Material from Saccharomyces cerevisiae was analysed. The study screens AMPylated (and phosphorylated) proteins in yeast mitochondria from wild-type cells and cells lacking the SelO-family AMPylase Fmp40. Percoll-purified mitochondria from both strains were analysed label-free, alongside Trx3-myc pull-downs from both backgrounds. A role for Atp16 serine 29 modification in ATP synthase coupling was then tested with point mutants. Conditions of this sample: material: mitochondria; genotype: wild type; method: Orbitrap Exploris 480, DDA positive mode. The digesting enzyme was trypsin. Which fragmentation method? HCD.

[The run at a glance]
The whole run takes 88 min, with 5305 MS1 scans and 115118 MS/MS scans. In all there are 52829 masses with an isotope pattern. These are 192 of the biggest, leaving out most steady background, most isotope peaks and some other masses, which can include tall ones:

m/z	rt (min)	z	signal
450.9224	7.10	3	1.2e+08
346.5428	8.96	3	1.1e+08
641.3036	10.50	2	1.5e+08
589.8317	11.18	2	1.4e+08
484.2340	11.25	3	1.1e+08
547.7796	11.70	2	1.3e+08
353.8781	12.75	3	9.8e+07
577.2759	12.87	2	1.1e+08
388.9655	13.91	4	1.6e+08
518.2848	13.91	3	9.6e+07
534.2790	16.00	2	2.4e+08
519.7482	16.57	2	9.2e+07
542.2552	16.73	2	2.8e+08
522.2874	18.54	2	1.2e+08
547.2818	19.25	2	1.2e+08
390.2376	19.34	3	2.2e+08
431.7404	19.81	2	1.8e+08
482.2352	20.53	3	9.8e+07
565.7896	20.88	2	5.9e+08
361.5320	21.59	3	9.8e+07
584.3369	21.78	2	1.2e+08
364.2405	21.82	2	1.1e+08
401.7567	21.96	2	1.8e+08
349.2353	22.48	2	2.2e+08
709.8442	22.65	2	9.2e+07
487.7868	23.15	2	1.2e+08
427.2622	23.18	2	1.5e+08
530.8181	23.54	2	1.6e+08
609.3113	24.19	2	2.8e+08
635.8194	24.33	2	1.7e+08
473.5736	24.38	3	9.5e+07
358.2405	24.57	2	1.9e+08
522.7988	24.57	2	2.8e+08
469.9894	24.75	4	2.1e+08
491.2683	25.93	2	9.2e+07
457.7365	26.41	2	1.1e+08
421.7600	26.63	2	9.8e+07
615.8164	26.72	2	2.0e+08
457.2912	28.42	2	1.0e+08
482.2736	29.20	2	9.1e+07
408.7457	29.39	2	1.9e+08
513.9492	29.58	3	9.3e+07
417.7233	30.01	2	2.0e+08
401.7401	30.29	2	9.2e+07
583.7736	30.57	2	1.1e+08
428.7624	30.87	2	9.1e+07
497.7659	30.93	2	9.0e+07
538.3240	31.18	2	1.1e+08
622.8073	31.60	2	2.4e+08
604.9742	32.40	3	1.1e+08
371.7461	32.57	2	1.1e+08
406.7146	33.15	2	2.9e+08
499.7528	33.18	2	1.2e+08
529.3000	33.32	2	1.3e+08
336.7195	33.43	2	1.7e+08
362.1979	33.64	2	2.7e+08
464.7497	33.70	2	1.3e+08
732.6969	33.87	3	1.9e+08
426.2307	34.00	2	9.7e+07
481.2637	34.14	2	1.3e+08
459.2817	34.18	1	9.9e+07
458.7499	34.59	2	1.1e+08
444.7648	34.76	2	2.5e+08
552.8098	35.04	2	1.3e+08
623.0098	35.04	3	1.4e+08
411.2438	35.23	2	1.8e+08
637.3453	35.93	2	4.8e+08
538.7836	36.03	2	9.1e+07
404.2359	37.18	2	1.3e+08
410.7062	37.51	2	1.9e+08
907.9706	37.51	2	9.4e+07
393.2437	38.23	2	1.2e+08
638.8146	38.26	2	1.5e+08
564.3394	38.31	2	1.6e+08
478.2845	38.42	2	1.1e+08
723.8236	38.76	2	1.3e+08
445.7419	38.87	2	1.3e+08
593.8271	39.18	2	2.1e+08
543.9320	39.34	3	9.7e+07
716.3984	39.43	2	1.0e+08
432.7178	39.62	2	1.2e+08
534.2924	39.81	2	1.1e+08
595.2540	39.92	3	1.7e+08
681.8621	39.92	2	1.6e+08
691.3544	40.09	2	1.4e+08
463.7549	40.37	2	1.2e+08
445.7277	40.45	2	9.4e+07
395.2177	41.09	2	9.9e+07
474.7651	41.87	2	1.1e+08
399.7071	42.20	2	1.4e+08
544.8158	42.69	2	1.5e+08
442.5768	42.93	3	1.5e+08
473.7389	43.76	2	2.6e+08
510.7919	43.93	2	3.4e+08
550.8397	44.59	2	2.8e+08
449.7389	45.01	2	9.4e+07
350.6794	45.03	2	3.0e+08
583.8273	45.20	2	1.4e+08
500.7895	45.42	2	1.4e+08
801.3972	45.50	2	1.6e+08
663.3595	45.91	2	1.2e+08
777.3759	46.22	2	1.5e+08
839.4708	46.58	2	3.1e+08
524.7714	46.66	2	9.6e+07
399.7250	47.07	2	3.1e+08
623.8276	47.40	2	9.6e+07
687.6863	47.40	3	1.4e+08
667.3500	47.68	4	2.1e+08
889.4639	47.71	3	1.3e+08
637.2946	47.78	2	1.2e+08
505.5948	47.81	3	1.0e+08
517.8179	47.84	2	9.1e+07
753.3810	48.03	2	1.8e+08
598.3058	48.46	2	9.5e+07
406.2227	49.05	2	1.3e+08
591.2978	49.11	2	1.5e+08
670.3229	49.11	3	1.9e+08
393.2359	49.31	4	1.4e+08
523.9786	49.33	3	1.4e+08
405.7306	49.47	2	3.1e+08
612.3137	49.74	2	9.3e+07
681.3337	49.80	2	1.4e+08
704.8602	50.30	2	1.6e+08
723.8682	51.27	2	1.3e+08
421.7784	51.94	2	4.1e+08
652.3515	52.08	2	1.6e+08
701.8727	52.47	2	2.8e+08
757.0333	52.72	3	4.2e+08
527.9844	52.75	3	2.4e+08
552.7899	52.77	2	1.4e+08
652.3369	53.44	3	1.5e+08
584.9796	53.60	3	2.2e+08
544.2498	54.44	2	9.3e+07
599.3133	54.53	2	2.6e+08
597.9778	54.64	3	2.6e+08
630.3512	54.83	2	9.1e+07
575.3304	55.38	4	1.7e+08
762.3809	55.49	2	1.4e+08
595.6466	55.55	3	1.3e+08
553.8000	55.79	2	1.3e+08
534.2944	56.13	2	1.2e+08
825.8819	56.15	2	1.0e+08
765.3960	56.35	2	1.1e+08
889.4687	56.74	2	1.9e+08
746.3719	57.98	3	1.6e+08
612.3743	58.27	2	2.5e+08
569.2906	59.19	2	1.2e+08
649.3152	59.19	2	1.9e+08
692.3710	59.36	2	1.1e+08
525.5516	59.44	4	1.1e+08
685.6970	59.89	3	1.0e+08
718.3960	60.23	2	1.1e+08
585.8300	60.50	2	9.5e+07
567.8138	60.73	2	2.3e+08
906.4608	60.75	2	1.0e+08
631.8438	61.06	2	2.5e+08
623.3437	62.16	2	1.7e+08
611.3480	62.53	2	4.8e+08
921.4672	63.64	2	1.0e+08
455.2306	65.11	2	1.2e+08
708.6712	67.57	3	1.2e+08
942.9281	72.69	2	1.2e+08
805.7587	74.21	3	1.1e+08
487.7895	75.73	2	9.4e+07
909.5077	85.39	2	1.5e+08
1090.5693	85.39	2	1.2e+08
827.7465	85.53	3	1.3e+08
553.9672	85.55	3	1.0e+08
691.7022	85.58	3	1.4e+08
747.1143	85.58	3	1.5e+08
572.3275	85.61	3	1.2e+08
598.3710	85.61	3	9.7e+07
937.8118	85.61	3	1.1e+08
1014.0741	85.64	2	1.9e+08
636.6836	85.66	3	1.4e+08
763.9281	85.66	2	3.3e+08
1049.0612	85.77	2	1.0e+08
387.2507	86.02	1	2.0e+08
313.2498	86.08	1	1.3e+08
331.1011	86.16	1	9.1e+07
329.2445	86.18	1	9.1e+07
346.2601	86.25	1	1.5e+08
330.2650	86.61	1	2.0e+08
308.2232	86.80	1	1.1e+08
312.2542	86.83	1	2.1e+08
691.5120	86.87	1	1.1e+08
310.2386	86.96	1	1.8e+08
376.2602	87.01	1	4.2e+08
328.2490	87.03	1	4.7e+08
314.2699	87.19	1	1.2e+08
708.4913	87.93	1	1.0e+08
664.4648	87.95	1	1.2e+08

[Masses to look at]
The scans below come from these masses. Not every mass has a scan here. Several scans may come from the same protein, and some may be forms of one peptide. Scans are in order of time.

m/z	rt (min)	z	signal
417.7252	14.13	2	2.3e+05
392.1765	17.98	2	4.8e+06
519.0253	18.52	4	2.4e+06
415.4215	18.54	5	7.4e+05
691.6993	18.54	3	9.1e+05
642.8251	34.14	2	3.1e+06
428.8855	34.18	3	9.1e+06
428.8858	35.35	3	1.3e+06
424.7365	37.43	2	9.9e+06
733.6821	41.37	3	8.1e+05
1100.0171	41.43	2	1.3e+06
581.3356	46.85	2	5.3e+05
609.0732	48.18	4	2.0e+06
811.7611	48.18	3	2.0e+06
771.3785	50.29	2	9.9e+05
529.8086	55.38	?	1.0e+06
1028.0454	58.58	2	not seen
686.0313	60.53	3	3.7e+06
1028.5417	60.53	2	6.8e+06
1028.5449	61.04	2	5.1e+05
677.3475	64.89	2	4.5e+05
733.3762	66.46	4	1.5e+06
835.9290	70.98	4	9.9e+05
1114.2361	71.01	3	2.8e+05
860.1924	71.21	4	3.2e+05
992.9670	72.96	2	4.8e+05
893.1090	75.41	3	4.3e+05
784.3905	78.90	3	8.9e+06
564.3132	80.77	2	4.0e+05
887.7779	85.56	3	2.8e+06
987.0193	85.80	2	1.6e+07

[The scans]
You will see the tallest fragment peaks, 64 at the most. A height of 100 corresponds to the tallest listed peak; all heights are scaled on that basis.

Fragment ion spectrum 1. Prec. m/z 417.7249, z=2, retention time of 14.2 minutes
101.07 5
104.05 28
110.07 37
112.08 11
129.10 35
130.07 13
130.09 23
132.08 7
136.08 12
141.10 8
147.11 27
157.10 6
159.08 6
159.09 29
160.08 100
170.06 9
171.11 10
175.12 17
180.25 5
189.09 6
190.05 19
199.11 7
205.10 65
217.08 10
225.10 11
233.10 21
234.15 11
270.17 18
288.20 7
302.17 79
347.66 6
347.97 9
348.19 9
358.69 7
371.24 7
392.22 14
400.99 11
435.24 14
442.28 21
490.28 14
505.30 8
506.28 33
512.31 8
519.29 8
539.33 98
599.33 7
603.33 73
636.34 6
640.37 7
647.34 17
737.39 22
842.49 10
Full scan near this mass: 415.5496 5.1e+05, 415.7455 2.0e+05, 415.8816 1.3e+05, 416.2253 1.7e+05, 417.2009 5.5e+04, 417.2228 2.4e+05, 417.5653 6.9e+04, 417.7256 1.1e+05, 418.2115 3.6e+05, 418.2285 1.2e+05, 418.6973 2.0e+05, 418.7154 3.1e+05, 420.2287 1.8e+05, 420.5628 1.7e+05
Identified fragments: 104.05 [immonium M] | 129.10 [y_1-H2O] | 130.09 [y_1-NH3] | 147.11 [y_1] | 171.11 [a_2] | 199.11 [b_2] | 234.15 [y_2] | 392.22 [y_4] | 505.30 [y_5] | 636.34 [y_6] | 737.39 [y_7]
Suggested sequence: PTMIGTSK, strong, 90%
Protein: Branched-chain-amino-acid aminotransferase, mitochondrial (BAT1, P38891)

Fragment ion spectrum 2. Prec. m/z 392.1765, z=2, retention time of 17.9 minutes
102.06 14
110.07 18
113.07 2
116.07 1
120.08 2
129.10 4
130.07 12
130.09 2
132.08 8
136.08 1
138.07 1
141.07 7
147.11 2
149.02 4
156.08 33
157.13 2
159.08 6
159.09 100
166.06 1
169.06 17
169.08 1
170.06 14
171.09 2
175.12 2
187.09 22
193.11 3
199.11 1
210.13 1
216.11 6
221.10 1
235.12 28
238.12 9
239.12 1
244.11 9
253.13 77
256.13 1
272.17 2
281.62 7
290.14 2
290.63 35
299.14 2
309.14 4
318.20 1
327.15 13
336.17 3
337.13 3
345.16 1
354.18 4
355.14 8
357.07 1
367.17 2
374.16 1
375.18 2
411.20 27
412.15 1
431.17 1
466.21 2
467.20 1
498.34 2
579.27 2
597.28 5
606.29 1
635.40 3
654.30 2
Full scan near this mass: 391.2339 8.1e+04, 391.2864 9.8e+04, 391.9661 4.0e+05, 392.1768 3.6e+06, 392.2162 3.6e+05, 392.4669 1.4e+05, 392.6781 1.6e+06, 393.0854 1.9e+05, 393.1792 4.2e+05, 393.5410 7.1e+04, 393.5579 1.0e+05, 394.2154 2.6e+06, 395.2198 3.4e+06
Identified fragments: 102.06 [a_1] | 110.07 [immonium H] | 138.07 [y_1-H2O] | 156.08 [y_1] | 159.08 [a_2] | 159.09 [immonium W] | 169.06 [b_2-H2O] | 199.11 [internal-TP] | 216.11 [internal-GW-CO] | 235.12 [y_2-H2O] | 238.12 [internal-GTP-H2O] | 244.11 [internal-GW] | 253.13 [y_2] | 256.13 [internal-GTP] | 290.14 [y_5-H2O^2] | 299.14 [y_5^2] | 336.17 [y_3-H2O] | 345.16 [a_3] | 354.18 [y_3] | 355.14 [b_3-H2O] | 411.20 [y_4] | 579.27 [y_5-H2O] | 597.28 [y_5] | 654.30 [y_6]
Suggested sequence: EGWGTPH, very strong, 99%
Protein: Branched-chain-amino-acid aminotransferase, mitochondrial (BAT1, P38891)

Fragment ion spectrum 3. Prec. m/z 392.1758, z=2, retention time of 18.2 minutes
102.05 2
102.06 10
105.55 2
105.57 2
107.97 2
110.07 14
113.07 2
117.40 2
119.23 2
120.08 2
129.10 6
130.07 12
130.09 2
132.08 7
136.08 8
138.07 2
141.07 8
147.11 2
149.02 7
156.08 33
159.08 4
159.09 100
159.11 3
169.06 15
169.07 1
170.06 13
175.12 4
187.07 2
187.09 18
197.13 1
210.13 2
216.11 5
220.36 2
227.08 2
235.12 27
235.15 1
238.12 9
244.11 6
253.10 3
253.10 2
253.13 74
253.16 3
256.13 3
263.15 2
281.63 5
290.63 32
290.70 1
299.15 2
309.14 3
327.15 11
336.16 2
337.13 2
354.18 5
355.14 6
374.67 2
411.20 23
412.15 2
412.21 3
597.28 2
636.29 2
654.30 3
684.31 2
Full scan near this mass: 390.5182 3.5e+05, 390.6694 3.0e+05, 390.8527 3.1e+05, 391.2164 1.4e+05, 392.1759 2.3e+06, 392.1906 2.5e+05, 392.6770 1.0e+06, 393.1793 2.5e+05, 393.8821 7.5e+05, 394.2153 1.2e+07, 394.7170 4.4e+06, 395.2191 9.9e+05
Same precursor as scan 2 and at about the same time. The peaks in common include scan 2's y_1, y_2, y_3, y_4, y_5, y_5^2 and y_6.
Identified fragments: 102.06 [a_1] | 110.07 [immonium H] | 138.07 [y_1-H2O] | 156.08 [y_1] | 159.08 [a_2] | 159.09 [immonium W] | 169.06 [b_2-H2O] | 187.07 [b_2] | 216.11 [internal-GW-CO] | 235.12 [y_2-H2O] | 238.12 [internal-GTP-H2O] | 244.11 [internal-GW] | 253.13 [y_2] | 256.13 [internal-GTP] | 299.15 [y_5^2] | 336.16 [y_3-H2O] | 354.18 [y_3] | 355.14 [b_3-H2O] | 411.20 [y_4] | 597.28 [y_5] | 636.29 [y_6-H2O] | 654.30 [y_6]
Suggested sequence: EGWGTPH, very strong, 99%
Protein: Branched-chain-amino-acid aminotransferase, mitochondrial (BAT1, P38891)

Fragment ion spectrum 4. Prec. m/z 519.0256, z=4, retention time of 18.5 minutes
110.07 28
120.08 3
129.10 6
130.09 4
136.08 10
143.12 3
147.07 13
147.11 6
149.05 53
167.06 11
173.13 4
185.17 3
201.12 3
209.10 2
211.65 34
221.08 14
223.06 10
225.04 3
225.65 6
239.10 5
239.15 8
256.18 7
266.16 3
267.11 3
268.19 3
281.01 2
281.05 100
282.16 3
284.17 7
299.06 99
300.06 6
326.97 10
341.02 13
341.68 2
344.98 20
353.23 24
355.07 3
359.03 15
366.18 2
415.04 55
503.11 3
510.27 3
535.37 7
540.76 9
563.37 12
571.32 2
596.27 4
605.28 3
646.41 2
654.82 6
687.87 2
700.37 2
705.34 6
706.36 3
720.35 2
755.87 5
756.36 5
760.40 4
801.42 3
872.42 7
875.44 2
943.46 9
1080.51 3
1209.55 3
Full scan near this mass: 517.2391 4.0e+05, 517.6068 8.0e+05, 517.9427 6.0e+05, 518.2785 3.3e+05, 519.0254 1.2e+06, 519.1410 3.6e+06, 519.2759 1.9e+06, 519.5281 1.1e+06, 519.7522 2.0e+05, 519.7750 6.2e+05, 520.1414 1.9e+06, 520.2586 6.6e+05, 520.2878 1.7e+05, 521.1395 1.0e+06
Identified fragments: 110.07 [immonium H] | 129.10 [y_1-H2O] | 130.09 [y_1-NH3] | 147.11 [y_1] | 225.65 [b_4^2] | 239.15 [b_2-NH3] | 256.18 [b_2] | 266.16 [y_2-H2O] | 284.17 [y_2] | 341.68 [y_6-H2O^2] | 353.23 [b_3] | 366.18 [internal-VEH] | 535.37 [a_5] | 540.76 [y_10^2] | 563.37 [b_5] | 571.32 [y_5] | 596.27 [y_11-H2O^2] | 605.28 [y_11^2] | 646.41 [b_6-H2O] | 654.82 [y_12^2] | 700.37 [y_6] | 705.34 [y_13^2] | 755.87 [y_14^2] | 872.42 [y_8] | 943.46 [y_9] | 1080.51 [y_10] | 1209.55 [y_11]
Suggested sequence: VRPPITTVEHAGDESSLHK, very strong, 99%
Protein: Peroxisomal acyl-coenzyme A thioester hydrolase 1 (TES1, P41903)

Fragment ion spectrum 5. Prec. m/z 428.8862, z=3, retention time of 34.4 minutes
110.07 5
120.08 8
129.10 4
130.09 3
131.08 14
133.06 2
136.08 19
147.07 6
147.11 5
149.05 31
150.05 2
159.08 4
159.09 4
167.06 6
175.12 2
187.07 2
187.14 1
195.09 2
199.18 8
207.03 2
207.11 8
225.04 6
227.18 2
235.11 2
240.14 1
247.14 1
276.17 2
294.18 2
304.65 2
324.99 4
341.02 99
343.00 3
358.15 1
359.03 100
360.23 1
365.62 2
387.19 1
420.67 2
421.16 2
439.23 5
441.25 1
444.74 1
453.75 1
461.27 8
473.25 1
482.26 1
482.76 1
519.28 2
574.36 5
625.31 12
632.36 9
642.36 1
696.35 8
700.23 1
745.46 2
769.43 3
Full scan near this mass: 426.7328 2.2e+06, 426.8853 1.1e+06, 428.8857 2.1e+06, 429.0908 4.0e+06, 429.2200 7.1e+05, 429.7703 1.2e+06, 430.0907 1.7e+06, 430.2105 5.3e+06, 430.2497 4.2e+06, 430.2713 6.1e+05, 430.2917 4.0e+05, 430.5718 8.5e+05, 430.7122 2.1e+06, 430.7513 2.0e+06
Identified fragments: 110.07 [immonium H] | 120.08 [immonium F] | 129.10 [y_1-H2O] | 130.09 [y_1-NH3] | 131.08 [a_2] | 136.08 [immonium Y] | 147.11 [y_1] | 159.08 [b_2] | 276.17 [y_2-H2O] | 294.18 [y_2] | 441.25 [y_3] | 444.74 [y_7-H2O^2] | 453.75 [y_7^2] | 473.25 [y_8-H2O^2] | 482.26 [y_8^2] | 482.76 [y_8^2 13C] | 769.43 [y_6]
Suggested sequence: SAYGHTVQFFK, very strong, 99%
Protein: Altered inheritance of mitochondria protein 24, mitochondrial (AIM24, P47127)

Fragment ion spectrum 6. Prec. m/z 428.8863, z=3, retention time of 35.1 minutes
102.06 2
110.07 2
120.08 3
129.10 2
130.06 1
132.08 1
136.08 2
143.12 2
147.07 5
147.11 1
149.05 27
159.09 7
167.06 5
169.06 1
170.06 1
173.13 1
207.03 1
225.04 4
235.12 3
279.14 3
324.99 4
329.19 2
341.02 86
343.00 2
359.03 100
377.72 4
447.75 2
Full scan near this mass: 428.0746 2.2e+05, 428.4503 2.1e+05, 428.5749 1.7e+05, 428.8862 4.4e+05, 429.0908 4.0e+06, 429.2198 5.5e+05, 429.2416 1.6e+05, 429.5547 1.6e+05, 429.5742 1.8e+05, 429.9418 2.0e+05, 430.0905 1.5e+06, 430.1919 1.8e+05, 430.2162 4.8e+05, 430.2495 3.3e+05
Identified fragments: 102.06 [a_1] | 110.07 [immonium H] | 136.08 [immonium Y] | 159.09 [immonium W] | 169.06 [b_2-H2O] | 279.14 [y_2] | 329.19 [y_5^2] | 377.72 [y_6^2] | 447.75 [y_8-H2O^2]
Suggested sequence: EGWGTPHIKPY, moderate, 75%
Protein: Branched-chain-amino-acid aminotransferase, mitochondrial (BAT1, P38891), if the peptide is right

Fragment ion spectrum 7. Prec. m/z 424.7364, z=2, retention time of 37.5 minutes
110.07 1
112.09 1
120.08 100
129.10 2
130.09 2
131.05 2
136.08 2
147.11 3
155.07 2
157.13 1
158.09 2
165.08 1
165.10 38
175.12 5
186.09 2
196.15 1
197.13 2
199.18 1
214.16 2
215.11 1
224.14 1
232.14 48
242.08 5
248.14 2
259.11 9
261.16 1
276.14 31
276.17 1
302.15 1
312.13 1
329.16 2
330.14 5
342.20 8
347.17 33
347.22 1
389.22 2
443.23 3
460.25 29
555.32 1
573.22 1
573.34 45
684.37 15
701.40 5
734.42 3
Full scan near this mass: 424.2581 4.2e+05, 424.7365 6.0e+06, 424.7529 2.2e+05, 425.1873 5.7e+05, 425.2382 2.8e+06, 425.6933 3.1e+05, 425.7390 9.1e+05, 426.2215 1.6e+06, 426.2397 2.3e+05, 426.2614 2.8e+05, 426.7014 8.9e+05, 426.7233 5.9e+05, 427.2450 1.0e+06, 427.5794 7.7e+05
Identified fragments: 112.09 [immonium R-NH3] | 120.08 [immonium F] | 158.09 [y_1-NH3] | 175.12 [y_1] | 215.11 [y_2-NH3] | 232.14 [y_2] | 248.14 [a_2] | 259.11 [b_2-NH3] | 276.14 [b_2] | 329.16 [y_3-H2O] | 330.14 [y_3-NH3] | 347.17 [y_3] | 389.22 [b_3] | 443.23 [y_4-NH3] | 460.25 [y_4] | 573.34 [y_5] | 684.37 [y_6-NH3] | 701.40 [y_6]
Suggested sequence: FQILN[Deamidated]GR, very strong, 99%
Protein: Altered inheritance of mitochondria protein 24, mitochondrial (AIM24, P47127)

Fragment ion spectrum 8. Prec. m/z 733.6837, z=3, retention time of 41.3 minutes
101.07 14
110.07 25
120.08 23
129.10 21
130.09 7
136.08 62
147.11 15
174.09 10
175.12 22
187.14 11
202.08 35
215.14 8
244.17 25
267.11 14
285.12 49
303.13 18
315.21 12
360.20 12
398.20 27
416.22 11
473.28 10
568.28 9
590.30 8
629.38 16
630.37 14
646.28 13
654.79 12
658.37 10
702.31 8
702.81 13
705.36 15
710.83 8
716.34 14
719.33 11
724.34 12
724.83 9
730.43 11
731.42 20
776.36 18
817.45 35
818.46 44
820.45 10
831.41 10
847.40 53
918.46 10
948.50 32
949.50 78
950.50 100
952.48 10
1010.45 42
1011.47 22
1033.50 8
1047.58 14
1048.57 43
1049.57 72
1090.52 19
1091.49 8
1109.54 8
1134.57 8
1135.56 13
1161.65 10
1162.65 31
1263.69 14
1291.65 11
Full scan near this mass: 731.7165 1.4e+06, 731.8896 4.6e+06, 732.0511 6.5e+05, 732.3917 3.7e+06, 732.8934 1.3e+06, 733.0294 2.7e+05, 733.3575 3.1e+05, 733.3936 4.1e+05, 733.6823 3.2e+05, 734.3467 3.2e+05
Identified fragments: 101.07 [immonium Q] | 110.07 [immonium H] | 129.10 [y_1-H2O] | 130.09 [y_1-NH3] | 136.08 [immonium Y] | 147.11 [y_1] | 244.17 [y_2] | 315.21 [y_3] | 416.22 [y_8^2] | 590.30 [b_5] | 702.31 [b_6-NH3] | 719.33 [b_6] | 776.36 [b_7] | 831.41 [y_8] | 847.40 [b_8] | 918.46 [y_9] | 1010.45 [b_9] | 1033.50 [y_10] | 1090.52 [y_11] | 1109.54 [b_10]
Suggested sequence: [Gln->pyro-Glu]-QELHVEGAYVGDSSNDTVAPK, very strong, 99%
Protein: Altered inheritance of mitochondria protein 24, mitochondrial (AIM24, P47127)

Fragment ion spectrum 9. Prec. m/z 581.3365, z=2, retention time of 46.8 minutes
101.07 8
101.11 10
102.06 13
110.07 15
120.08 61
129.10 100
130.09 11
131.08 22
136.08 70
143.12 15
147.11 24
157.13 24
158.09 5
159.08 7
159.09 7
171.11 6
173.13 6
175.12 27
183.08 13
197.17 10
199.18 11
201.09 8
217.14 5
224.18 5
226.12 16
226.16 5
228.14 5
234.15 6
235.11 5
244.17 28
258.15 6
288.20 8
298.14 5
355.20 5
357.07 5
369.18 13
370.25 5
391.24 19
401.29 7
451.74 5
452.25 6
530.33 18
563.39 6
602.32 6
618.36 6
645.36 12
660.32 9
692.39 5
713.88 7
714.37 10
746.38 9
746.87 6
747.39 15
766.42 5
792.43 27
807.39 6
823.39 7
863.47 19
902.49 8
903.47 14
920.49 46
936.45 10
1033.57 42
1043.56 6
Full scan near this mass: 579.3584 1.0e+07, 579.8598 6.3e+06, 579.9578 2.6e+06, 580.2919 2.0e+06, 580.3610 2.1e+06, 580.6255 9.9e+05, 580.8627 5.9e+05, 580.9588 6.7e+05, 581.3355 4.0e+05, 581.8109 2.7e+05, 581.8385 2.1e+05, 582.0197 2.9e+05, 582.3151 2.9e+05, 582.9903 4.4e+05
Identified fragments: 101.07 [immonium Q] | 101.11 [a_1] | 102.06 [immonium E] | 120.08 [immonium F] | 158.09 [y_1-NH3] | 175.12 [y_1] | 224.18 [b_2-H2O] | 288.20 [y_2] | 370.25 [b_3] | 401.29 [y_3] | 451.74 [y_7-H2O^2] | 530.33 [y_4] | 645.36 [y_5] | 792.43 [y_6] | 920.49 [y_7] | 1033.57 [y_8]
Suggested sequence: KLQFDEILR, very strong, 99%
Protein: Biotin synthase, mitochondrial (BIO2, P32451)

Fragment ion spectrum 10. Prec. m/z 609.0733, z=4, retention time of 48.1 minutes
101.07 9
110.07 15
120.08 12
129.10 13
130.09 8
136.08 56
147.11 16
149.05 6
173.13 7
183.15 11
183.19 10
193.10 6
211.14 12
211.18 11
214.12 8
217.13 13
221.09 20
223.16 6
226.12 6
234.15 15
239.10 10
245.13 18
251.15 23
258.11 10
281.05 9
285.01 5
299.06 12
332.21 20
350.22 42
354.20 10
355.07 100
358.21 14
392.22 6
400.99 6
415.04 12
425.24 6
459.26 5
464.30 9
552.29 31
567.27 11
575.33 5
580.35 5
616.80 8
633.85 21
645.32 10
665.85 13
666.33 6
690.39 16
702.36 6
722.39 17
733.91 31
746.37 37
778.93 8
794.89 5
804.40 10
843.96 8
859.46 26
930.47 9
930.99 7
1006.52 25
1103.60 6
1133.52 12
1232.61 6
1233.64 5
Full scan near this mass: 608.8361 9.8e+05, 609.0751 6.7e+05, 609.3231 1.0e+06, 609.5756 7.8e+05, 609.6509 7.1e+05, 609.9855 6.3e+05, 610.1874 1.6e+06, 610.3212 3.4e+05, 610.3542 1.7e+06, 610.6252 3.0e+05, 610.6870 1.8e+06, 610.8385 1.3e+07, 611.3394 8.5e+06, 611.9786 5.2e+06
Relative to scan 1, this peptide measures about 1598.83 Da heavier. The peaks in common include scan 1's y_1, y_2 and y_4.
Identified fragments: 101.07 [immonium Q] | 110.07 [immonium H] | 129.10 [y_1-H2O] | 130.09 [y_1-NH3] | 136.08 [immonium Y] | 147.11 [y_1] | 223.16 [a_2] | 234.15 [y_2] | 251.15 [b_2] | 332.21 [b_3-H2O] | 350.22 [b_3] | 392.22 [y_4] | 575.33 [b_5] | 633.85 [y_11^2] | 690.39 [y_12^2] | 733.91 [y_13^2] | 804.40 [b_8] | 843.96 [y_15^2]
Suggested sequence: HLVPQGN[Deamidated]GYSLYIRPTMIGTSK, strong, 90%
Protein: Branched-chain-amino-acid aminotransferase, mitochondrial (BAT1, P38891)

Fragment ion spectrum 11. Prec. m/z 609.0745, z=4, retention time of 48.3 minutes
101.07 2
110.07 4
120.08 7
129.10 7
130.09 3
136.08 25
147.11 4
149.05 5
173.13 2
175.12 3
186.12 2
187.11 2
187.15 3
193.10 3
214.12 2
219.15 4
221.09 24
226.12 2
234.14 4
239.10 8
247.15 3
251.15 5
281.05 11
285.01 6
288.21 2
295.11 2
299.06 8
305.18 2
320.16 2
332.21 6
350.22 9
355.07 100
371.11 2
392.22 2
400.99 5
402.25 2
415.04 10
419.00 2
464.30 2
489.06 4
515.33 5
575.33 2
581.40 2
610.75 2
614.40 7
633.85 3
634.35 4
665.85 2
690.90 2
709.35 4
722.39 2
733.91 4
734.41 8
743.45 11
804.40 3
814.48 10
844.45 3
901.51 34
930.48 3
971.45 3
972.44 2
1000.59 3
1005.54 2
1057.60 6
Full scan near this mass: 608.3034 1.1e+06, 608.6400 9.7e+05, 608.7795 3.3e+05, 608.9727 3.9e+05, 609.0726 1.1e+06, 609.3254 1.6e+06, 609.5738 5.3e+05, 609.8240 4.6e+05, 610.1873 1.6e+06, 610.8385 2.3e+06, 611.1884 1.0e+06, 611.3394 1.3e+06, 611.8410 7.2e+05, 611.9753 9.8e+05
Identified fragments: 101.07 [immonium Q] | 110.07 [immonium H] | 129.10 [y_1-H2O] | 130.09 [y_1-NH3] | 136.08 [immonium Y] | 147.11 [y_1] | 234.14 [y_2] | 251.15 [b_2] | 332.21 [b_3-H2O] | 350.22 [b_3] | 392.22 [y_4] | 575.33 [b_5] | 633.85 [y_11^2] | 634.35 [y_11^2 13C] | 733.91 [y_13^2] | 804.40 [b_8]
Suggested sequence: HLVPQGN[Deamidated]GYSLYIRPTMIGTSK, weak, 40%
Protein: Branched-chain-amino-acid aminotransferase, mitochondrial (BAT1, P38891), if the peptide is right

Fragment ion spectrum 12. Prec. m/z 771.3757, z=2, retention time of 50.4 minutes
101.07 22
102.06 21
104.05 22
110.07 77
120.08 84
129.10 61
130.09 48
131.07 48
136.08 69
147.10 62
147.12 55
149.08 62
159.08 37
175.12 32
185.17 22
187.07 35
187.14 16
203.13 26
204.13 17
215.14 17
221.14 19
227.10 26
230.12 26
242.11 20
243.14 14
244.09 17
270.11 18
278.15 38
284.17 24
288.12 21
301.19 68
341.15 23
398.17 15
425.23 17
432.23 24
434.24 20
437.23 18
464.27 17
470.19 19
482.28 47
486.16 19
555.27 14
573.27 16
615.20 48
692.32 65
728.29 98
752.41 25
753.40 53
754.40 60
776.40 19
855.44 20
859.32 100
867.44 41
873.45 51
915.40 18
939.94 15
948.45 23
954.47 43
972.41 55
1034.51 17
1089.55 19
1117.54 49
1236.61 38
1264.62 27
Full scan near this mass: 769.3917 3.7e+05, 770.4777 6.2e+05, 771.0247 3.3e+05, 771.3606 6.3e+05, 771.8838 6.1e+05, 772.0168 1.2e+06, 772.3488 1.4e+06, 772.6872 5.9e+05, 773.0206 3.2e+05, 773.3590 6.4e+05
Identified fragments: 104.05 [immonium M] | 120.08 [immonium F] | 129.10 [y_1-H2O] | 130.09 [y_1-NH3] | 136.08 [immonium Y] | 147.12 [y_1] | 278.15 [y_2] | 398.17 [internal-SYF] | 425.23 [y_3] | 752.41 [b_6] | 867.44 [b_7] | 954.47 [b_8] | 1089.55 [a_9] | 1117.54 [b_9] | 1236.61 [a_10] | 1264.62 [b_10]
Suggested sequence: RYIYGVDSYFMK, strong, 90%
Protein: Altered inheritance of mitochondria protein 24, mitochondrial (AIM24, P47127)

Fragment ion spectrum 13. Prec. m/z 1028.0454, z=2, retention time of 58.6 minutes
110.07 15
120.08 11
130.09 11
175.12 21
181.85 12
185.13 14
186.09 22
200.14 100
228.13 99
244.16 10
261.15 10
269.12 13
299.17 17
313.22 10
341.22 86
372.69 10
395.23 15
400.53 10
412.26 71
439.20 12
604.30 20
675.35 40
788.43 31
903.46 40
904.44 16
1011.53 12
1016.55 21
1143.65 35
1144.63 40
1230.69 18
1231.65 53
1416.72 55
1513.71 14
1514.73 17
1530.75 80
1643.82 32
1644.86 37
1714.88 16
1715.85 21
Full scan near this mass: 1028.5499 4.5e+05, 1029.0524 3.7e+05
Identified fragments: 175.12 [y_1] | 185.13 [internal-LA] | 186.09 [internal-GQ] | 200.14 [a_2] | 228.13 [b_2] | 299.17 [internal-AIN] | 313.22 [a_3] | 341.22 [b_3] | 395.23 [b_4-NH3] | 412.26 [b_4] | 604.30 [y_5] | 675.35 [y_6] | 788.43 [y_7] | 903.46 [y_8] | 1016.55 [y_9] | 1231.65 [y_11] | 1416.72 [y_13] | 1513.71 [y_14-NH3] | 1530.75 [y_14] | 1643.82 [y_15] | 1714.88 [y_16]
Suggested sequence: NILAINGQSQLDIANSVER, very strong, 99%
Protein: Altered inheritance of mitochondria protein 24, mitochondrial (AIM24, P47127)

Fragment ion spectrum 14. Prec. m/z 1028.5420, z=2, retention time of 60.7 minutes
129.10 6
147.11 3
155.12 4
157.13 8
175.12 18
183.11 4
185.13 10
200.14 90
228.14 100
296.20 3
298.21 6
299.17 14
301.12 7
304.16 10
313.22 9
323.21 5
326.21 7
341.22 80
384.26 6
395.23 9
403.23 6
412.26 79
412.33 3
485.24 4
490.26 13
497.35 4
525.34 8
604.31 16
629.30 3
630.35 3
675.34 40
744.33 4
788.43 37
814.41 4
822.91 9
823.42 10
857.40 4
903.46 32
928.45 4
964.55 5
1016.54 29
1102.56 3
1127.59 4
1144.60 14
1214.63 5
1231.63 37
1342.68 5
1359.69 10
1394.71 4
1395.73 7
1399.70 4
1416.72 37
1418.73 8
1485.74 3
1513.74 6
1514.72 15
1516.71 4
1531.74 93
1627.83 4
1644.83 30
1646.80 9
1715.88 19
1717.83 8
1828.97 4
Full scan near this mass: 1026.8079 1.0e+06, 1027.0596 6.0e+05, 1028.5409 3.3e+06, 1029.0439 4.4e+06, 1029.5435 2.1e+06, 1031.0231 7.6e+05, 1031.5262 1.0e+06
Against scan 13, this peptide measures about 0.99 Da heavier. The peaks in common include scan 13's y_1, y_5, y_6, y_7, y_8, y_9, y_11 and y_13. Moved by the same mass: scan 13's y_14 to 1531.74, y_15 to 1644.83.
Identified fragments: 157.13 [internal-LA-CO] | 175.12 [y_1] | 185.13 [internal-LA] | 200.14 [a_2] | 228.14 [b_2] | 298.21 [internal-ILA] | 299.17 [internal-IAN] | 301.12 [internal-N[Deamidated]GQ] | 304.16 [y_2] | 313.22 [a_3] | 323.21 [b_3-H2O] | 341.22 [b_3] | 384.26 [a_4] | 395.23 [b_4-NH3] | 403.23 [y_3] | 412.26 [b_4] | 490.26 [y_4] | 497.35 [a_5] | 525.34 [b_5] | 604.31 [y_5] | 675.34 [y_6] | 788.43 [y_7] | 814.41 [y_15-NH3^2] | 822.91 [y_15^2] | 823.42 [y_15^2 13C] | 903.46 [y_8] | 1016.54 [y_9] | 1144.60 [y_10] | 1231.63 [y_11] | 1342.68 [y_12-NH3] | 1359.69 [y_12] | 1416.72 [y_13] | 1513.74 [y_14-H2O] | 1514.72 [y_14-NH3] | 1531.74 [y_14] | 1644.83 [y_15]
Suggested sequence: NILAIN[Deamidated]GQSQLDIANSVER, very strong, 99%
Protein: Altered inheritance of mitochondria protein 24, mitochondrial (AIM24, P47127)

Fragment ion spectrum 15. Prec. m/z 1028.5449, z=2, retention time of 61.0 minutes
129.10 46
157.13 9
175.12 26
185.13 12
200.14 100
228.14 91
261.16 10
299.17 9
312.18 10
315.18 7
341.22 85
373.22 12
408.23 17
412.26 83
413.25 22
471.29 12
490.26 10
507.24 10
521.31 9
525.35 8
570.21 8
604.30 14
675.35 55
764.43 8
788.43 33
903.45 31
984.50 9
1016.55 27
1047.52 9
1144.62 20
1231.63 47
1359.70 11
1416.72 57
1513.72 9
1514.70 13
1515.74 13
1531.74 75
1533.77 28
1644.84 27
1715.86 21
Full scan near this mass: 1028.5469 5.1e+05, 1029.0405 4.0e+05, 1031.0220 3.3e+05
The same precursor as scan 14 and at about the same time. Shared peaks include scan 14's y_8, y_9, y_10, y_11, y_12, y_13, y_14 and y_15.
Identified fragments: 157.13 [internal-LA-CO] | 175.12 [y_1] | 185.13 [internal-LA] | 200.14 [a_2] | 228.14 [b_2] | 299.17 [internal-IAN] | 341.22 [b_3] | 412.26 [b_4] | 490.26 [y_4] | 525.35 [b_5] | 604.30 [y_5] | 675.35 [y_6] | 788.43 [y_7] | 903.45 [y_8] | 1016.55 [y_9] | 1144.62 [y_10] | 1231.63 [y_11] | 1359.70 [y_12] | 1416.72 [y_13] | 1513.72 [y_14-H2O] | 1514.70 [y_14-NH3] | 1531.74 [y_14] | 1644.84 [y_15] | 1715.86 [y_16]
Suggested sequence: NILAIN[Deamidated]GQSQLDIANSVER, very strong, 99%
Protein: Altered inheritance of mitochondria protein 24, mitochondrial (AIM24, P47127)

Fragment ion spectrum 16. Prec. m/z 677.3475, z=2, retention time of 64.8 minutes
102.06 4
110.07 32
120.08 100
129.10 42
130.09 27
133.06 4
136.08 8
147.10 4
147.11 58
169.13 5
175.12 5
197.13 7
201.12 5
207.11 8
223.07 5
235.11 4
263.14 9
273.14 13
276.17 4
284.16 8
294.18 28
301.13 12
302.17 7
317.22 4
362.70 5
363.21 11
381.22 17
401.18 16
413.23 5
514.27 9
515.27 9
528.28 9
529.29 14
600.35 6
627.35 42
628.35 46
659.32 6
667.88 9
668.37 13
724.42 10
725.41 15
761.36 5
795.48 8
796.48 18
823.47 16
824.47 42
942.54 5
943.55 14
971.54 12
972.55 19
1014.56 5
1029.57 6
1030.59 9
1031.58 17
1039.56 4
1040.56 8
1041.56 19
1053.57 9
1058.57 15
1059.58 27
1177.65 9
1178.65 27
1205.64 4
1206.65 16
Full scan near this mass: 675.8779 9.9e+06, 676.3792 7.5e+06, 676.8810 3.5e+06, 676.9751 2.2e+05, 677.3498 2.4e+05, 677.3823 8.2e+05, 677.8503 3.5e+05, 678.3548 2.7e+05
Identified fragments: 102.06 [immonium E] | 110.07 [immonium H] | 120.08 [immonium F] | 129.10 [y_1-H2O] | 130.09 [y_1-NH3] | 136.08 [immonium Y] | 147.11 [y_1] | 273.14 [a_2] | 301.13 [b_2] | 317.22 [y_3] | 761.36 [b_6] | 1053.57 [y_9]
Suggested sequence: HYAFELFEGLK, weak, 50%
Protein: Branched-chain-amino-acid aminotransferase, mitochondrial (BAT1, P38891), if the peptide is right

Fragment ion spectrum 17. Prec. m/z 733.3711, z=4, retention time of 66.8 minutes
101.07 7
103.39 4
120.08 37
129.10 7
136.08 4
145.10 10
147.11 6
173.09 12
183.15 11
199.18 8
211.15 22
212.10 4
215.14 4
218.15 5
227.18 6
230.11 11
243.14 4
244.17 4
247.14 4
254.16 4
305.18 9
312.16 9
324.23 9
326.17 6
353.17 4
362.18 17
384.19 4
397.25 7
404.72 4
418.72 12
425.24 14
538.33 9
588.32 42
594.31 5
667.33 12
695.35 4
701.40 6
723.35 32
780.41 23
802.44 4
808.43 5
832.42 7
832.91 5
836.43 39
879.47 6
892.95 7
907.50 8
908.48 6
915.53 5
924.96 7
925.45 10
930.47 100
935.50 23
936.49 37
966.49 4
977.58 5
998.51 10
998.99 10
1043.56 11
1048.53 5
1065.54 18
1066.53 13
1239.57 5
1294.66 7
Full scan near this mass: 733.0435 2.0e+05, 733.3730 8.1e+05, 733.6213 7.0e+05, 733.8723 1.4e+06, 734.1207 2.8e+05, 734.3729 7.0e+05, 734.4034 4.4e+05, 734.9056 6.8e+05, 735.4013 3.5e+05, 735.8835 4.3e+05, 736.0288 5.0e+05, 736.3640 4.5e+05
Identified fragments: 101.07 [immonium Q] | 120.08 [immonium F] | 129.10 [y_1-H2O] | 147.11 [y_1] | 218.15 [y_2] | 254.16 [b_2] | 305.18 [y_3] | 353.17 [b_6-H2O^2] | 362.18 [b_6^2] | 418.72 [b_7^2] | 588.32 [y_5] | 594.31 [b_5] | 695.35 [a_6] | 701.40 [y_6] | 723.35 [b_6] | 802.44 [y_7] | 808.43 [a_7] | 832.42 [y_14^2] | 836.43 [b_7] | 892.95 [y_16-CH4SO^2] | 907.50 [a_8] | 915.53 [y_8] | 924.96 [y_16^2] | 925.45 [y_16^2 13C] | 935.50 [b_8] | 966.49 [y_17-CH4SO^2] | 998.51 [y_17^2] | 1065.54 [b_9-NH3]
Suggested sequence: PRPNEELVFGQTFTDHM[Oxidation]LTIPWSAK, very strong, 99%
Protein: Branched-chain-amino-acid aminotransferase, mitochondrial (BAT1, P38891)

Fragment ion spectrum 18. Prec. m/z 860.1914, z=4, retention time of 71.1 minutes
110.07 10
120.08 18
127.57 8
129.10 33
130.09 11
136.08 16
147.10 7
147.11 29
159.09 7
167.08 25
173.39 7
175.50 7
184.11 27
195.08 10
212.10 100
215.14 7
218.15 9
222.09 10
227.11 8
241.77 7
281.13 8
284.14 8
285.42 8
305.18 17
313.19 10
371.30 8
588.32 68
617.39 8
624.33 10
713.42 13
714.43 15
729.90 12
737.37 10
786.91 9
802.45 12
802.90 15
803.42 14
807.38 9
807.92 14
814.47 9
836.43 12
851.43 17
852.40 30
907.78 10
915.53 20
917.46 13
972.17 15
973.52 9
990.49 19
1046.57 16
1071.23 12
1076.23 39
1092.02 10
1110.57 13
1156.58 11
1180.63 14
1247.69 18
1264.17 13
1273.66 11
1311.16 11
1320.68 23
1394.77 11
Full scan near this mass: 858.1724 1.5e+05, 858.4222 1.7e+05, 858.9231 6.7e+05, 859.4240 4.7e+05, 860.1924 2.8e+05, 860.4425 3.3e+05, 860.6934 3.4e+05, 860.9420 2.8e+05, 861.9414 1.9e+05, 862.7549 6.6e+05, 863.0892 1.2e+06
Compared with scan 17, this peptide measures about 507.28 Da heavier. The peaks in common include that scan's y_1, y_2, y_3, y_5, y_7 and y_8.
Identified fragments: 110.07 [immonium H] | 120.08 [immonium F] | 129.10 [y_1-H2O] | 130.09 [y_1-NH3] | 147.11 [y_1] | 159.09 [immonium W] | 184.11 [a_2] | 195.08 [b_2-NH3] | 212.10 [b_2] | 215.14 [internal-LT] | 218.15 [y_2] | 284.14 [internal-PW] | 305.18 [y_3] | 313.19 [internal-PSK] | 588.32 [y_5] | 729.90 [b_13^2] | 802.45 [y_7] | 803.42 [b_14^2] | 915.53 [y_8] | 972.17 [y_25^3] | 990.49 [y_17^2] | 1046.57 [y_9] | 1076.23 [y_28^3]
Suggested sequence: PNPSKPRPNEELVFGQTFTDHMLTIPWSAK, strong, 90%
Protein: Branched-chain-amino-acid aminotransferase, mitochondrial (BAT1, P38891)

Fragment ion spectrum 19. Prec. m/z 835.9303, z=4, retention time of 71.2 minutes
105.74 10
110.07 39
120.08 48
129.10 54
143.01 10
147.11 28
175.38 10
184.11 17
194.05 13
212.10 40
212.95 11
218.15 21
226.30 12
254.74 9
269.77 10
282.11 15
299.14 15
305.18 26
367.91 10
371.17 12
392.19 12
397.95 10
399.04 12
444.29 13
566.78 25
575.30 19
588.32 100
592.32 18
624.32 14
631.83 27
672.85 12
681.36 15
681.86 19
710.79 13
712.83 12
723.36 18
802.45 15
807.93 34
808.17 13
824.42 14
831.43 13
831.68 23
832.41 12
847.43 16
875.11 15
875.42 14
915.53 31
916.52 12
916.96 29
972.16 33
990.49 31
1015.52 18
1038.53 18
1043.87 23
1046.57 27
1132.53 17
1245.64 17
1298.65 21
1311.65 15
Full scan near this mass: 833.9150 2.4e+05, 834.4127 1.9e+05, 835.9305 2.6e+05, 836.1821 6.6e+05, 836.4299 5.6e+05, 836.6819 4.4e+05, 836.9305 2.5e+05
Against scan 18, the neutral mass is about 97.04 Da lighter. The peaks in common include scan 18's y_2, y_3, y_5, y_7, y_8, y_9, y_17^2 and y_25^3. Moved by the same mass, divided by the ion's charge: that scan's b_13^2 to 681.36 (b_12^2 here), y_28^3 to 1043.87 (y_27^3 here).
Identified fragments: 110.07 [immonium H] | 120.08 [immonium F] | 129.10 [y_1-H2O] | 147.11 [y_1] | 184.11 [a_2] | 212.10 [b_2] | 218.15 [y_2] | 282.11 [b_3-NH3] | 299.14 [b_3] | 305.18 [y_3] | 371.17 [internal-PWS] | 566.78 [b_10-NH3^2] | 575.30 [b_10^2] | 588.32 [y_5] | 592.32 [y_10^2] | 631.83 [b_11^2] | 672.85 [b_12-NH3^2] | 681.36 [b_12^2] | 681.86 [b_12^2 13C] | 802.45 [y_7] | 824.42 [y_14^2] | 831.43 [prec-H2O^4] | 831.68 [prec-NH3^4] | 847.43 [b_15^2] | 915.53 [y_8] | 916.96 [y_16^2] | 972.16 [y_25^3] | 990.49 [y_17^2] | 1043.87 [y_27^3] | 1046.57 [y_9] | 1132.53 [b_10-NH3] | 1245.64 [b_11-NH3] | 1298.65 [y_11] | 1311.65 [b_23-H2O^2]
Suggested sequence: NPSKPRPNEELVFGQTFTDHMLTIPWSAK, very strong, 99%
Protein: Branched-chain-amino-acid aminotransferase, mitochondrial (BAT1, P38891)

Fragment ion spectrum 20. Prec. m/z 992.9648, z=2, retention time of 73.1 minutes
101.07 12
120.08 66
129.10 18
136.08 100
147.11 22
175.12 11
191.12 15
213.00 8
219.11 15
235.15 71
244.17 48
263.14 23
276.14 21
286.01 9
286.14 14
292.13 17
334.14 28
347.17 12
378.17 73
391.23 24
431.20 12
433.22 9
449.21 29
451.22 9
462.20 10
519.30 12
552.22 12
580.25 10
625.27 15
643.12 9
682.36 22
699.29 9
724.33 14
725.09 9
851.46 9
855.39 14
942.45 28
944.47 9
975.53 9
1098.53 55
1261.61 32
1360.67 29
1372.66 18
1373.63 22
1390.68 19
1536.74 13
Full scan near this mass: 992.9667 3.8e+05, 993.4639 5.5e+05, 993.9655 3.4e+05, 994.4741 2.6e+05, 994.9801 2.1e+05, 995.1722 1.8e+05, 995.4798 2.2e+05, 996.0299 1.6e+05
Identified fragments: 101.07 [immonium Q] | 120.08 [immonium F] | 129.10 [y_1-H2O] | 136.08 [immonium Y] | 147.11 [y_1] | 191.12 [internal-AF-CO] | 219.11 [internal-AF] | 235.15 [a_2] | 244.17 [y_2] | 263.14 [b_2] | 276.14 [internal-FQ] | 286.14 [internal-VDA] | 292.13 [internal-QY] | 334.14 [internal-DAF] | 347.17 [internal-AFQ] | 378.17 [b_3] | 391.23 [y_3] | 431.20 [b_4-H2O] | 449.21 [b_4] | 462.20 [internal-DAFQ] | 519.30 [y_4] | 682.36 [y_5] | 724.33 [b_6] | 942.45 [y_7] | 1098.53 [y_9] | 1261.61 [y_10] | 1536.74 [y_12]
Suggested sequence: YVDAFQYGVMEYQFPK, very strong, 99%
Protein: Peroxisomal acyl-coenzyme A thioester hydrolase 1 (TES1, P41903)

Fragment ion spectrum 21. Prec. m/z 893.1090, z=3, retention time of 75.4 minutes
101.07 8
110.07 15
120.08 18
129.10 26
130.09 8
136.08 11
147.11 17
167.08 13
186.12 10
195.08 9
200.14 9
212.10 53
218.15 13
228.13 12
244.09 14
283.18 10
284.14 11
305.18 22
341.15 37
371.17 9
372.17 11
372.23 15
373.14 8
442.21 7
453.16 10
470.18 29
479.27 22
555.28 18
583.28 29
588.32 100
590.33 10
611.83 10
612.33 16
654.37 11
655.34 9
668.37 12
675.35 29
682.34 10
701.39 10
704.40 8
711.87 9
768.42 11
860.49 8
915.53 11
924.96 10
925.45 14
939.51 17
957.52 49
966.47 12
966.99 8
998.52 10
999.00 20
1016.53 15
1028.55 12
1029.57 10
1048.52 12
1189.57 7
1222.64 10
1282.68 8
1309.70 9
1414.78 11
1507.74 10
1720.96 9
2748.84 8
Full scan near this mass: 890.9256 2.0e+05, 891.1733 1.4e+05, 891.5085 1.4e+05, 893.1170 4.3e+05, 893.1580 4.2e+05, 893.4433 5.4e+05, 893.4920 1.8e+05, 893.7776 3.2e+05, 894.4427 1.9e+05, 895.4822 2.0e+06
Against scan 17, this peptide measures about 253.15 Da lighter. Recurring here: scan 17's y_1, y_2, y_3, y_5, y_6, y_8 and y_16^2. Shifted by that mass: that scan's b_5 to 341.15 (b_3 here), b_7 to 583.28 (b_5 here), b_8 to 682.34 (b_6 here).
Identified fragments: 101.07 [immonium Q] | 110.07 [immonium H] | 120.08 [immonium F] | 129.10 [y_1-H2O] | 130.09 [y_1-NH3] | 147.11 [y_1] | 195.08 [b_2-NH3] | 200.14 [y_2-H2O] | 212.10 [b_2] | 218.15 [y_2] | 244.09 [internal-NE] | 284.14 [internal-PW] | 305.18 [y_3] | 341.15 [b_3] | 371.17 [internal-PWS] | 373.14 [internal-NEE] | 442.21 [internal-PWSA] | 453.16 [b_4-NH3] | 470.18 [b_4] | 555.28 [a_5] | 583.28 [b_5] | 588.32 [y_5] | 682.34 [b_6] | 701.39 [y_6] | 915.53 [y_8] | 924.96 [y_16^2]
Suggested sequence: PNEELVFGQTFTDHM[Oxidation]LTIPWSAK, very strong, 99%
Protein: Branched-chain-amino-acid aminotransferase, mitochondrial (BAT1, P38891)

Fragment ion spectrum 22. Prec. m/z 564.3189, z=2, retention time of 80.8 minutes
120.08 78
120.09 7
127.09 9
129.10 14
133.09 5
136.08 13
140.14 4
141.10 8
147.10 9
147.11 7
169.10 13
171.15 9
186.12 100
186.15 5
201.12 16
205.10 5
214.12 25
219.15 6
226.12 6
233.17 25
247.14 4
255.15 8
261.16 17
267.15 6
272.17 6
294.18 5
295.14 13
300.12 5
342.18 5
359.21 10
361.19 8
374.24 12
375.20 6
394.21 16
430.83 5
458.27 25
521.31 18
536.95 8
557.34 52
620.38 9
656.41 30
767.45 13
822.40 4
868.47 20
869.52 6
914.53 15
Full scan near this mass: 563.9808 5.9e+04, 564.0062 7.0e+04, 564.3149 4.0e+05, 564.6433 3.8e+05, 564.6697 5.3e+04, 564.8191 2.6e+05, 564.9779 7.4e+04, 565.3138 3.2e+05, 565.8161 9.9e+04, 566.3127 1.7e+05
Identified fragments: 120.08 [immonium F] | 129.10 [y_1-H2O] | 147.11 [y_1] | 186.12 [a_2] | 214.12 [b_2] | 219.15 [internal-VF-CO] | 247.14 [internal-VF] | 261.16 [y_2] | 267.15 [internal-FF-CO] | 295.14 [internal-FF] | 361.19 [b_3] | 374.24 [y_3] | 394.21 [internal-VFF] | 521.31 [y_4] | 620.38 [y_5] | 767.45 [y_6] | 914.53 [y_7]
Suggested sequence: NVFFVFLNK, very strong, 99%
Protein: Branched-chain-amino-acid aminotransferase, mitochondrial (BAT1, P38891)

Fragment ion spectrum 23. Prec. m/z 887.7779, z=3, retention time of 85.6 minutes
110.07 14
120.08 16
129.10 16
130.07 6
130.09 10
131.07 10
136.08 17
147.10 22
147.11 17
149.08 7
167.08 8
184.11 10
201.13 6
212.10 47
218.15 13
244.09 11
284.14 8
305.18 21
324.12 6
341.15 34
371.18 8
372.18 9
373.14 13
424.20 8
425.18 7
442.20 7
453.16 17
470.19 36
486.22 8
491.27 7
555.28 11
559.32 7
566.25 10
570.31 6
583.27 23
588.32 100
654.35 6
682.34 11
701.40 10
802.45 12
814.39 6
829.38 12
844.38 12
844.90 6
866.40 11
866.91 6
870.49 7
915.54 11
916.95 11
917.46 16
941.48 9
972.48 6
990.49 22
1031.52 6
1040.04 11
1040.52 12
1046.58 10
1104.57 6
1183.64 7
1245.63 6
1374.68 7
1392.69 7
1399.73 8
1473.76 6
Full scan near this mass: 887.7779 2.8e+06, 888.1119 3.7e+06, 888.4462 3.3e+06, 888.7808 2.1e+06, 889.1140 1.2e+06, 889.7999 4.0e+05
Against scan 21, this peptide measures about 15.99 Da lighter. Recurring here: that scan's b_5, b_6, y_1, y_2, y_3, y_5, y_6 and y_8. Moved by the same mass, divided by the ion's charge: that scan's y_16^2 to 916.95.
Identified fragments: 110.07 [immonium H] | 120.08 [immonium F] | 129.10 [y_1-H2O] | 130.09 [y_1-NH3] | 147.11 [y_1] | 184.11 [a_2] | 201.13 [y_2-NH3] | 212.10 [b_2] | 218.15 [y_2] | 244.09 [internal-NE] | 284.14 [internal-PW] | 305.18 [y_3] | 324.12 [b_3-NH3] | 341.15 [b_3] | 372.18 [internal-EEL] | 373.14 [internal-NEE] | 453.16 [b_4-NH3] | 470.19 [b_4] | 486.22 [internal-NEEL] | 491.27 [y_4] | 555.28 [a_5] | 566.25 [b_5-NH3] | 570.31 [y_5-H2O] | 583.27 [b_5] | 588.32 [y_5] | 654.35 [a_6] | 682.34 [b_6] | 701.40 [y_6] | 802.45 [y_7] | 915.54 [y_8] | 916.95 [y_16^2] | 917.46 [y_16^2 13C] | 990.49 [y_17^2] | 1031.52 [y_18-NH3^2] | 1040.04 [y_18^2] | 1046.58 [y_9] | 1183.64 [y_10] | 1399.73 [y_12]
Suggested sequence: PNEELVFGQTFTDHMLTIPWSAK, very strong, 99%
Protein: Branched-chain-amino-acid aminotransferase, mitochondrial (BAT1, P38891)

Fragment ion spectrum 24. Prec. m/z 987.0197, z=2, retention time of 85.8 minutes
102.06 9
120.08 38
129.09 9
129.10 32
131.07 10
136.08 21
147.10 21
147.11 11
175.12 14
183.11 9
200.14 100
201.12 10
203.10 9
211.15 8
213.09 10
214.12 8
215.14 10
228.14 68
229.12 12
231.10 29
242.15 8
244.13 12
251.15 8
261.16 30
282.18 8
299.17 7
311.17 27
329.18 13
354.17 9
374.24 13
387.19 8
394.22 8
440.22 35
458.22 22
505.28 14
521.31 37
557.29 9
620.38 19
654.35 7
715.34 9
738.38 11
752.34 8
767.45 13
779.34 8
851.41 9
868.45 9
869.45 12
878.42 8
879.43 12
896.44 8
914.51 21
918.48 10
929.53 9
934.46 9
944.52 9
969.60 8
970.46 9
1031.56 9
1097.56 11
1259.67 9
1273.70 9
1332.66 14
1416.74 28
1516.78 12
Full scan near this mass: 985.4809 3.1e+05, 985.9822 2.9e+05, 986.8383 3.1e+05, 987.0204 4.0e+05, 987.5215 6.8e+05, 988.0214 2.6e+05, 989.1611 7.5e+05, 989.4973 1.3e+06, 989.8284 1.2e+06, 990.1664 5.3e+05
Compared with scan 22, the neutral mass is about 845.40 Da heavier. The peaks in common include that scan's y_1, y_2, y_3, y_4, y_5, y_6 and y_7.
Identified fragments: 102.06 [immonium E] | 120.08 [immonium F] | 129.10 [y_1-H2O] | 147.11 [y_1] | 200.14 [a_2] | 201.12 [internal-EV-CO] | 203.10 [internal-TE-CO] | 213.09 [internal-TE-H2O] | 214.12 [internal-NV] | 215.14 [internal-IT] | 228.14 [b_2] | 229.12 [internal-EV] | 231.10 [internal-TE] | 244.13 [y_2-NH3] | 261.16 [y_2] | 311.17 [b_3-H2O] | 329.18 [b_3] | 374.24 [y_3] | 387.19 [internal-TEVG] | 394.22 [internal-VFF] | 440.22 [b_4-H2O] | 458.22 [b_4] | 521.31 [y_4] | 557.29 [b_5] | 620.38 [y_5] | 767.45 [y_6] | 914.51 [y_7] | 1416.74 [y_12]
Suggested sequence: NITEVGTMNVFFVFLNK, very strong, 99%
Protein: Branched-chain-amino-acid aminotransferase, mitochondrial (BAT1, P38891)

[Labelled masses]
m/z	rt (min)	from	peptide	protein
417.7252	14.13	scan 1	PTMIGTSK	BAT1
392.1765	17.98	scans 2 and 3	EGWGTPH	BAT1
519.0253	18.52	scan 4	VRPPITTVEHAGDESSLHK	TES1
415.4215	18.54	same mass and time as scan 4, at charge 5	VRPPITTVEHAGDESSLHK	TES1
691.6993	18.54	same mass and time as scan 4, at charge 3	VRPPITTVEHAGDESSLHK	TES1
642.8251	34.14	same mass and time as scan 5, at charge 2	SAYGHTVQFFK	AIM24
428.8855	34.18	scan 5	SAYGHTVQFFK	AIM24
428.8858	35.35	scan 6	EGWGTPHIKPY (uncertain)	BAT1, if the peptide is right
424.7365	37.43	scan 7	FQILN[Deamidated]GR	AIM24
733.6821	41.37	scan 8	[Gln->pyro-Glu]-QELHVEGAYVGDSSNDTVAPK	AIM24
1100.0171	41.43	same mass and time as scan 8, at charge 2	[Gln->pyro-Glu]-QELHVEGAYVGDSSNDTVAPK	AIM24
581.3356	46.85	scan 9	KLQFDEILR	BIO2
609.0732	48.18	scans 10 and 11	HLVPQGN[Deamidated]GYSLYIRPTMIGTSK	BAT1
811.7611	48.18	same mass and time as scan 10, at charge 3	HLVPQGN[Deamidated]GYSLYIRPTMIGTSK	BAT1
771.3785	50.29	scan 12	RYIYGVDSYFMK	AIM24
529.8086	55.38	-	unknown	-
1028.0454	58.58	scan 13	NILAINGQSQLDIANSVER	AIM24
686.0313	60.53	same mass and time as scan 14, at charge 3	NILAIN[Deamidated]GQSQLDIANSVER	AIM24
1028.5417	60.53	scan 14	NILAIN[Deamidated]GQSQLDIANSVER	AIM24
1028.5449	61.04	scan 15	NILAIN[Deamidated]GQSQLDIANSVER	AIM24
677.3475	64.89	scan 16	HYAFELFEGLK (uncertain)	BAT1, if the peptide is right
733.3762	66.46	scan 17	PRPNEELVFGQTFTDHM[Oxidation]LTIPWSAK	BAT1
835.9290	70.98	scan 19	NPSKPRPNEELVFGQTFTDHMLTIPWSAK	BAT1
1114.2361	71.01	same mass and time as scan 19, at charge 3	NPSKPRPNEELVFGQTFTDHMLTIPWSAK	BAT1
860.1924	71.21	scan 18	PNPSKPRPNEELVFGQTFTDHMLTIPWSAK	BAT1
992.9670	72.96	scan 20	YVDAFQYGVMEYQFPK	TES1
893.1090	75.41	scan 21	PNEELVFGQTFTDHM[Oxidation]LTIPWSAK	BAT1
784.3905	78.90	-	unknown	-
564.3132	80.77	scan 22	NVFFVFLNK	BAT1
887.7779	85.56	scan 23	PNEELVFGQTFTDHMLTIPWSAK	BAT1
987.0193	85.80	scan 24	NITEVGTMNVFFVFLNK	BAT1

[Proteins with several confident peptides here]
- Scans 1, 2, 3, 10, 17, 18, 19, 21, 22, 23 and 24: 9 peptides of Branched-chain-amino-acid aminotransferase, mitochondrial (BAT1, P38891). These scans cover residues 34-70, 148-169 and 251-267 of its 393 residues. Scans 6, 11 and 16 may belong here too.
- Scans 4 and 20: 2 peptides of Peroxisomal acyl-coenzyme A thioester hydrolase 1 (TES1, P41903). These scans cover residues 180-195 and 213-231 of its 349 residues.
- Scans 5, 7, 8, 12, 13, 14 and 15: 5 peptides of Altered inheritance of mitochondria protein 24, mitochondrial (AIM24, P47127). These scans cover residues 193-199, 228-267, 276-286 and 299-310 of its 394 residues.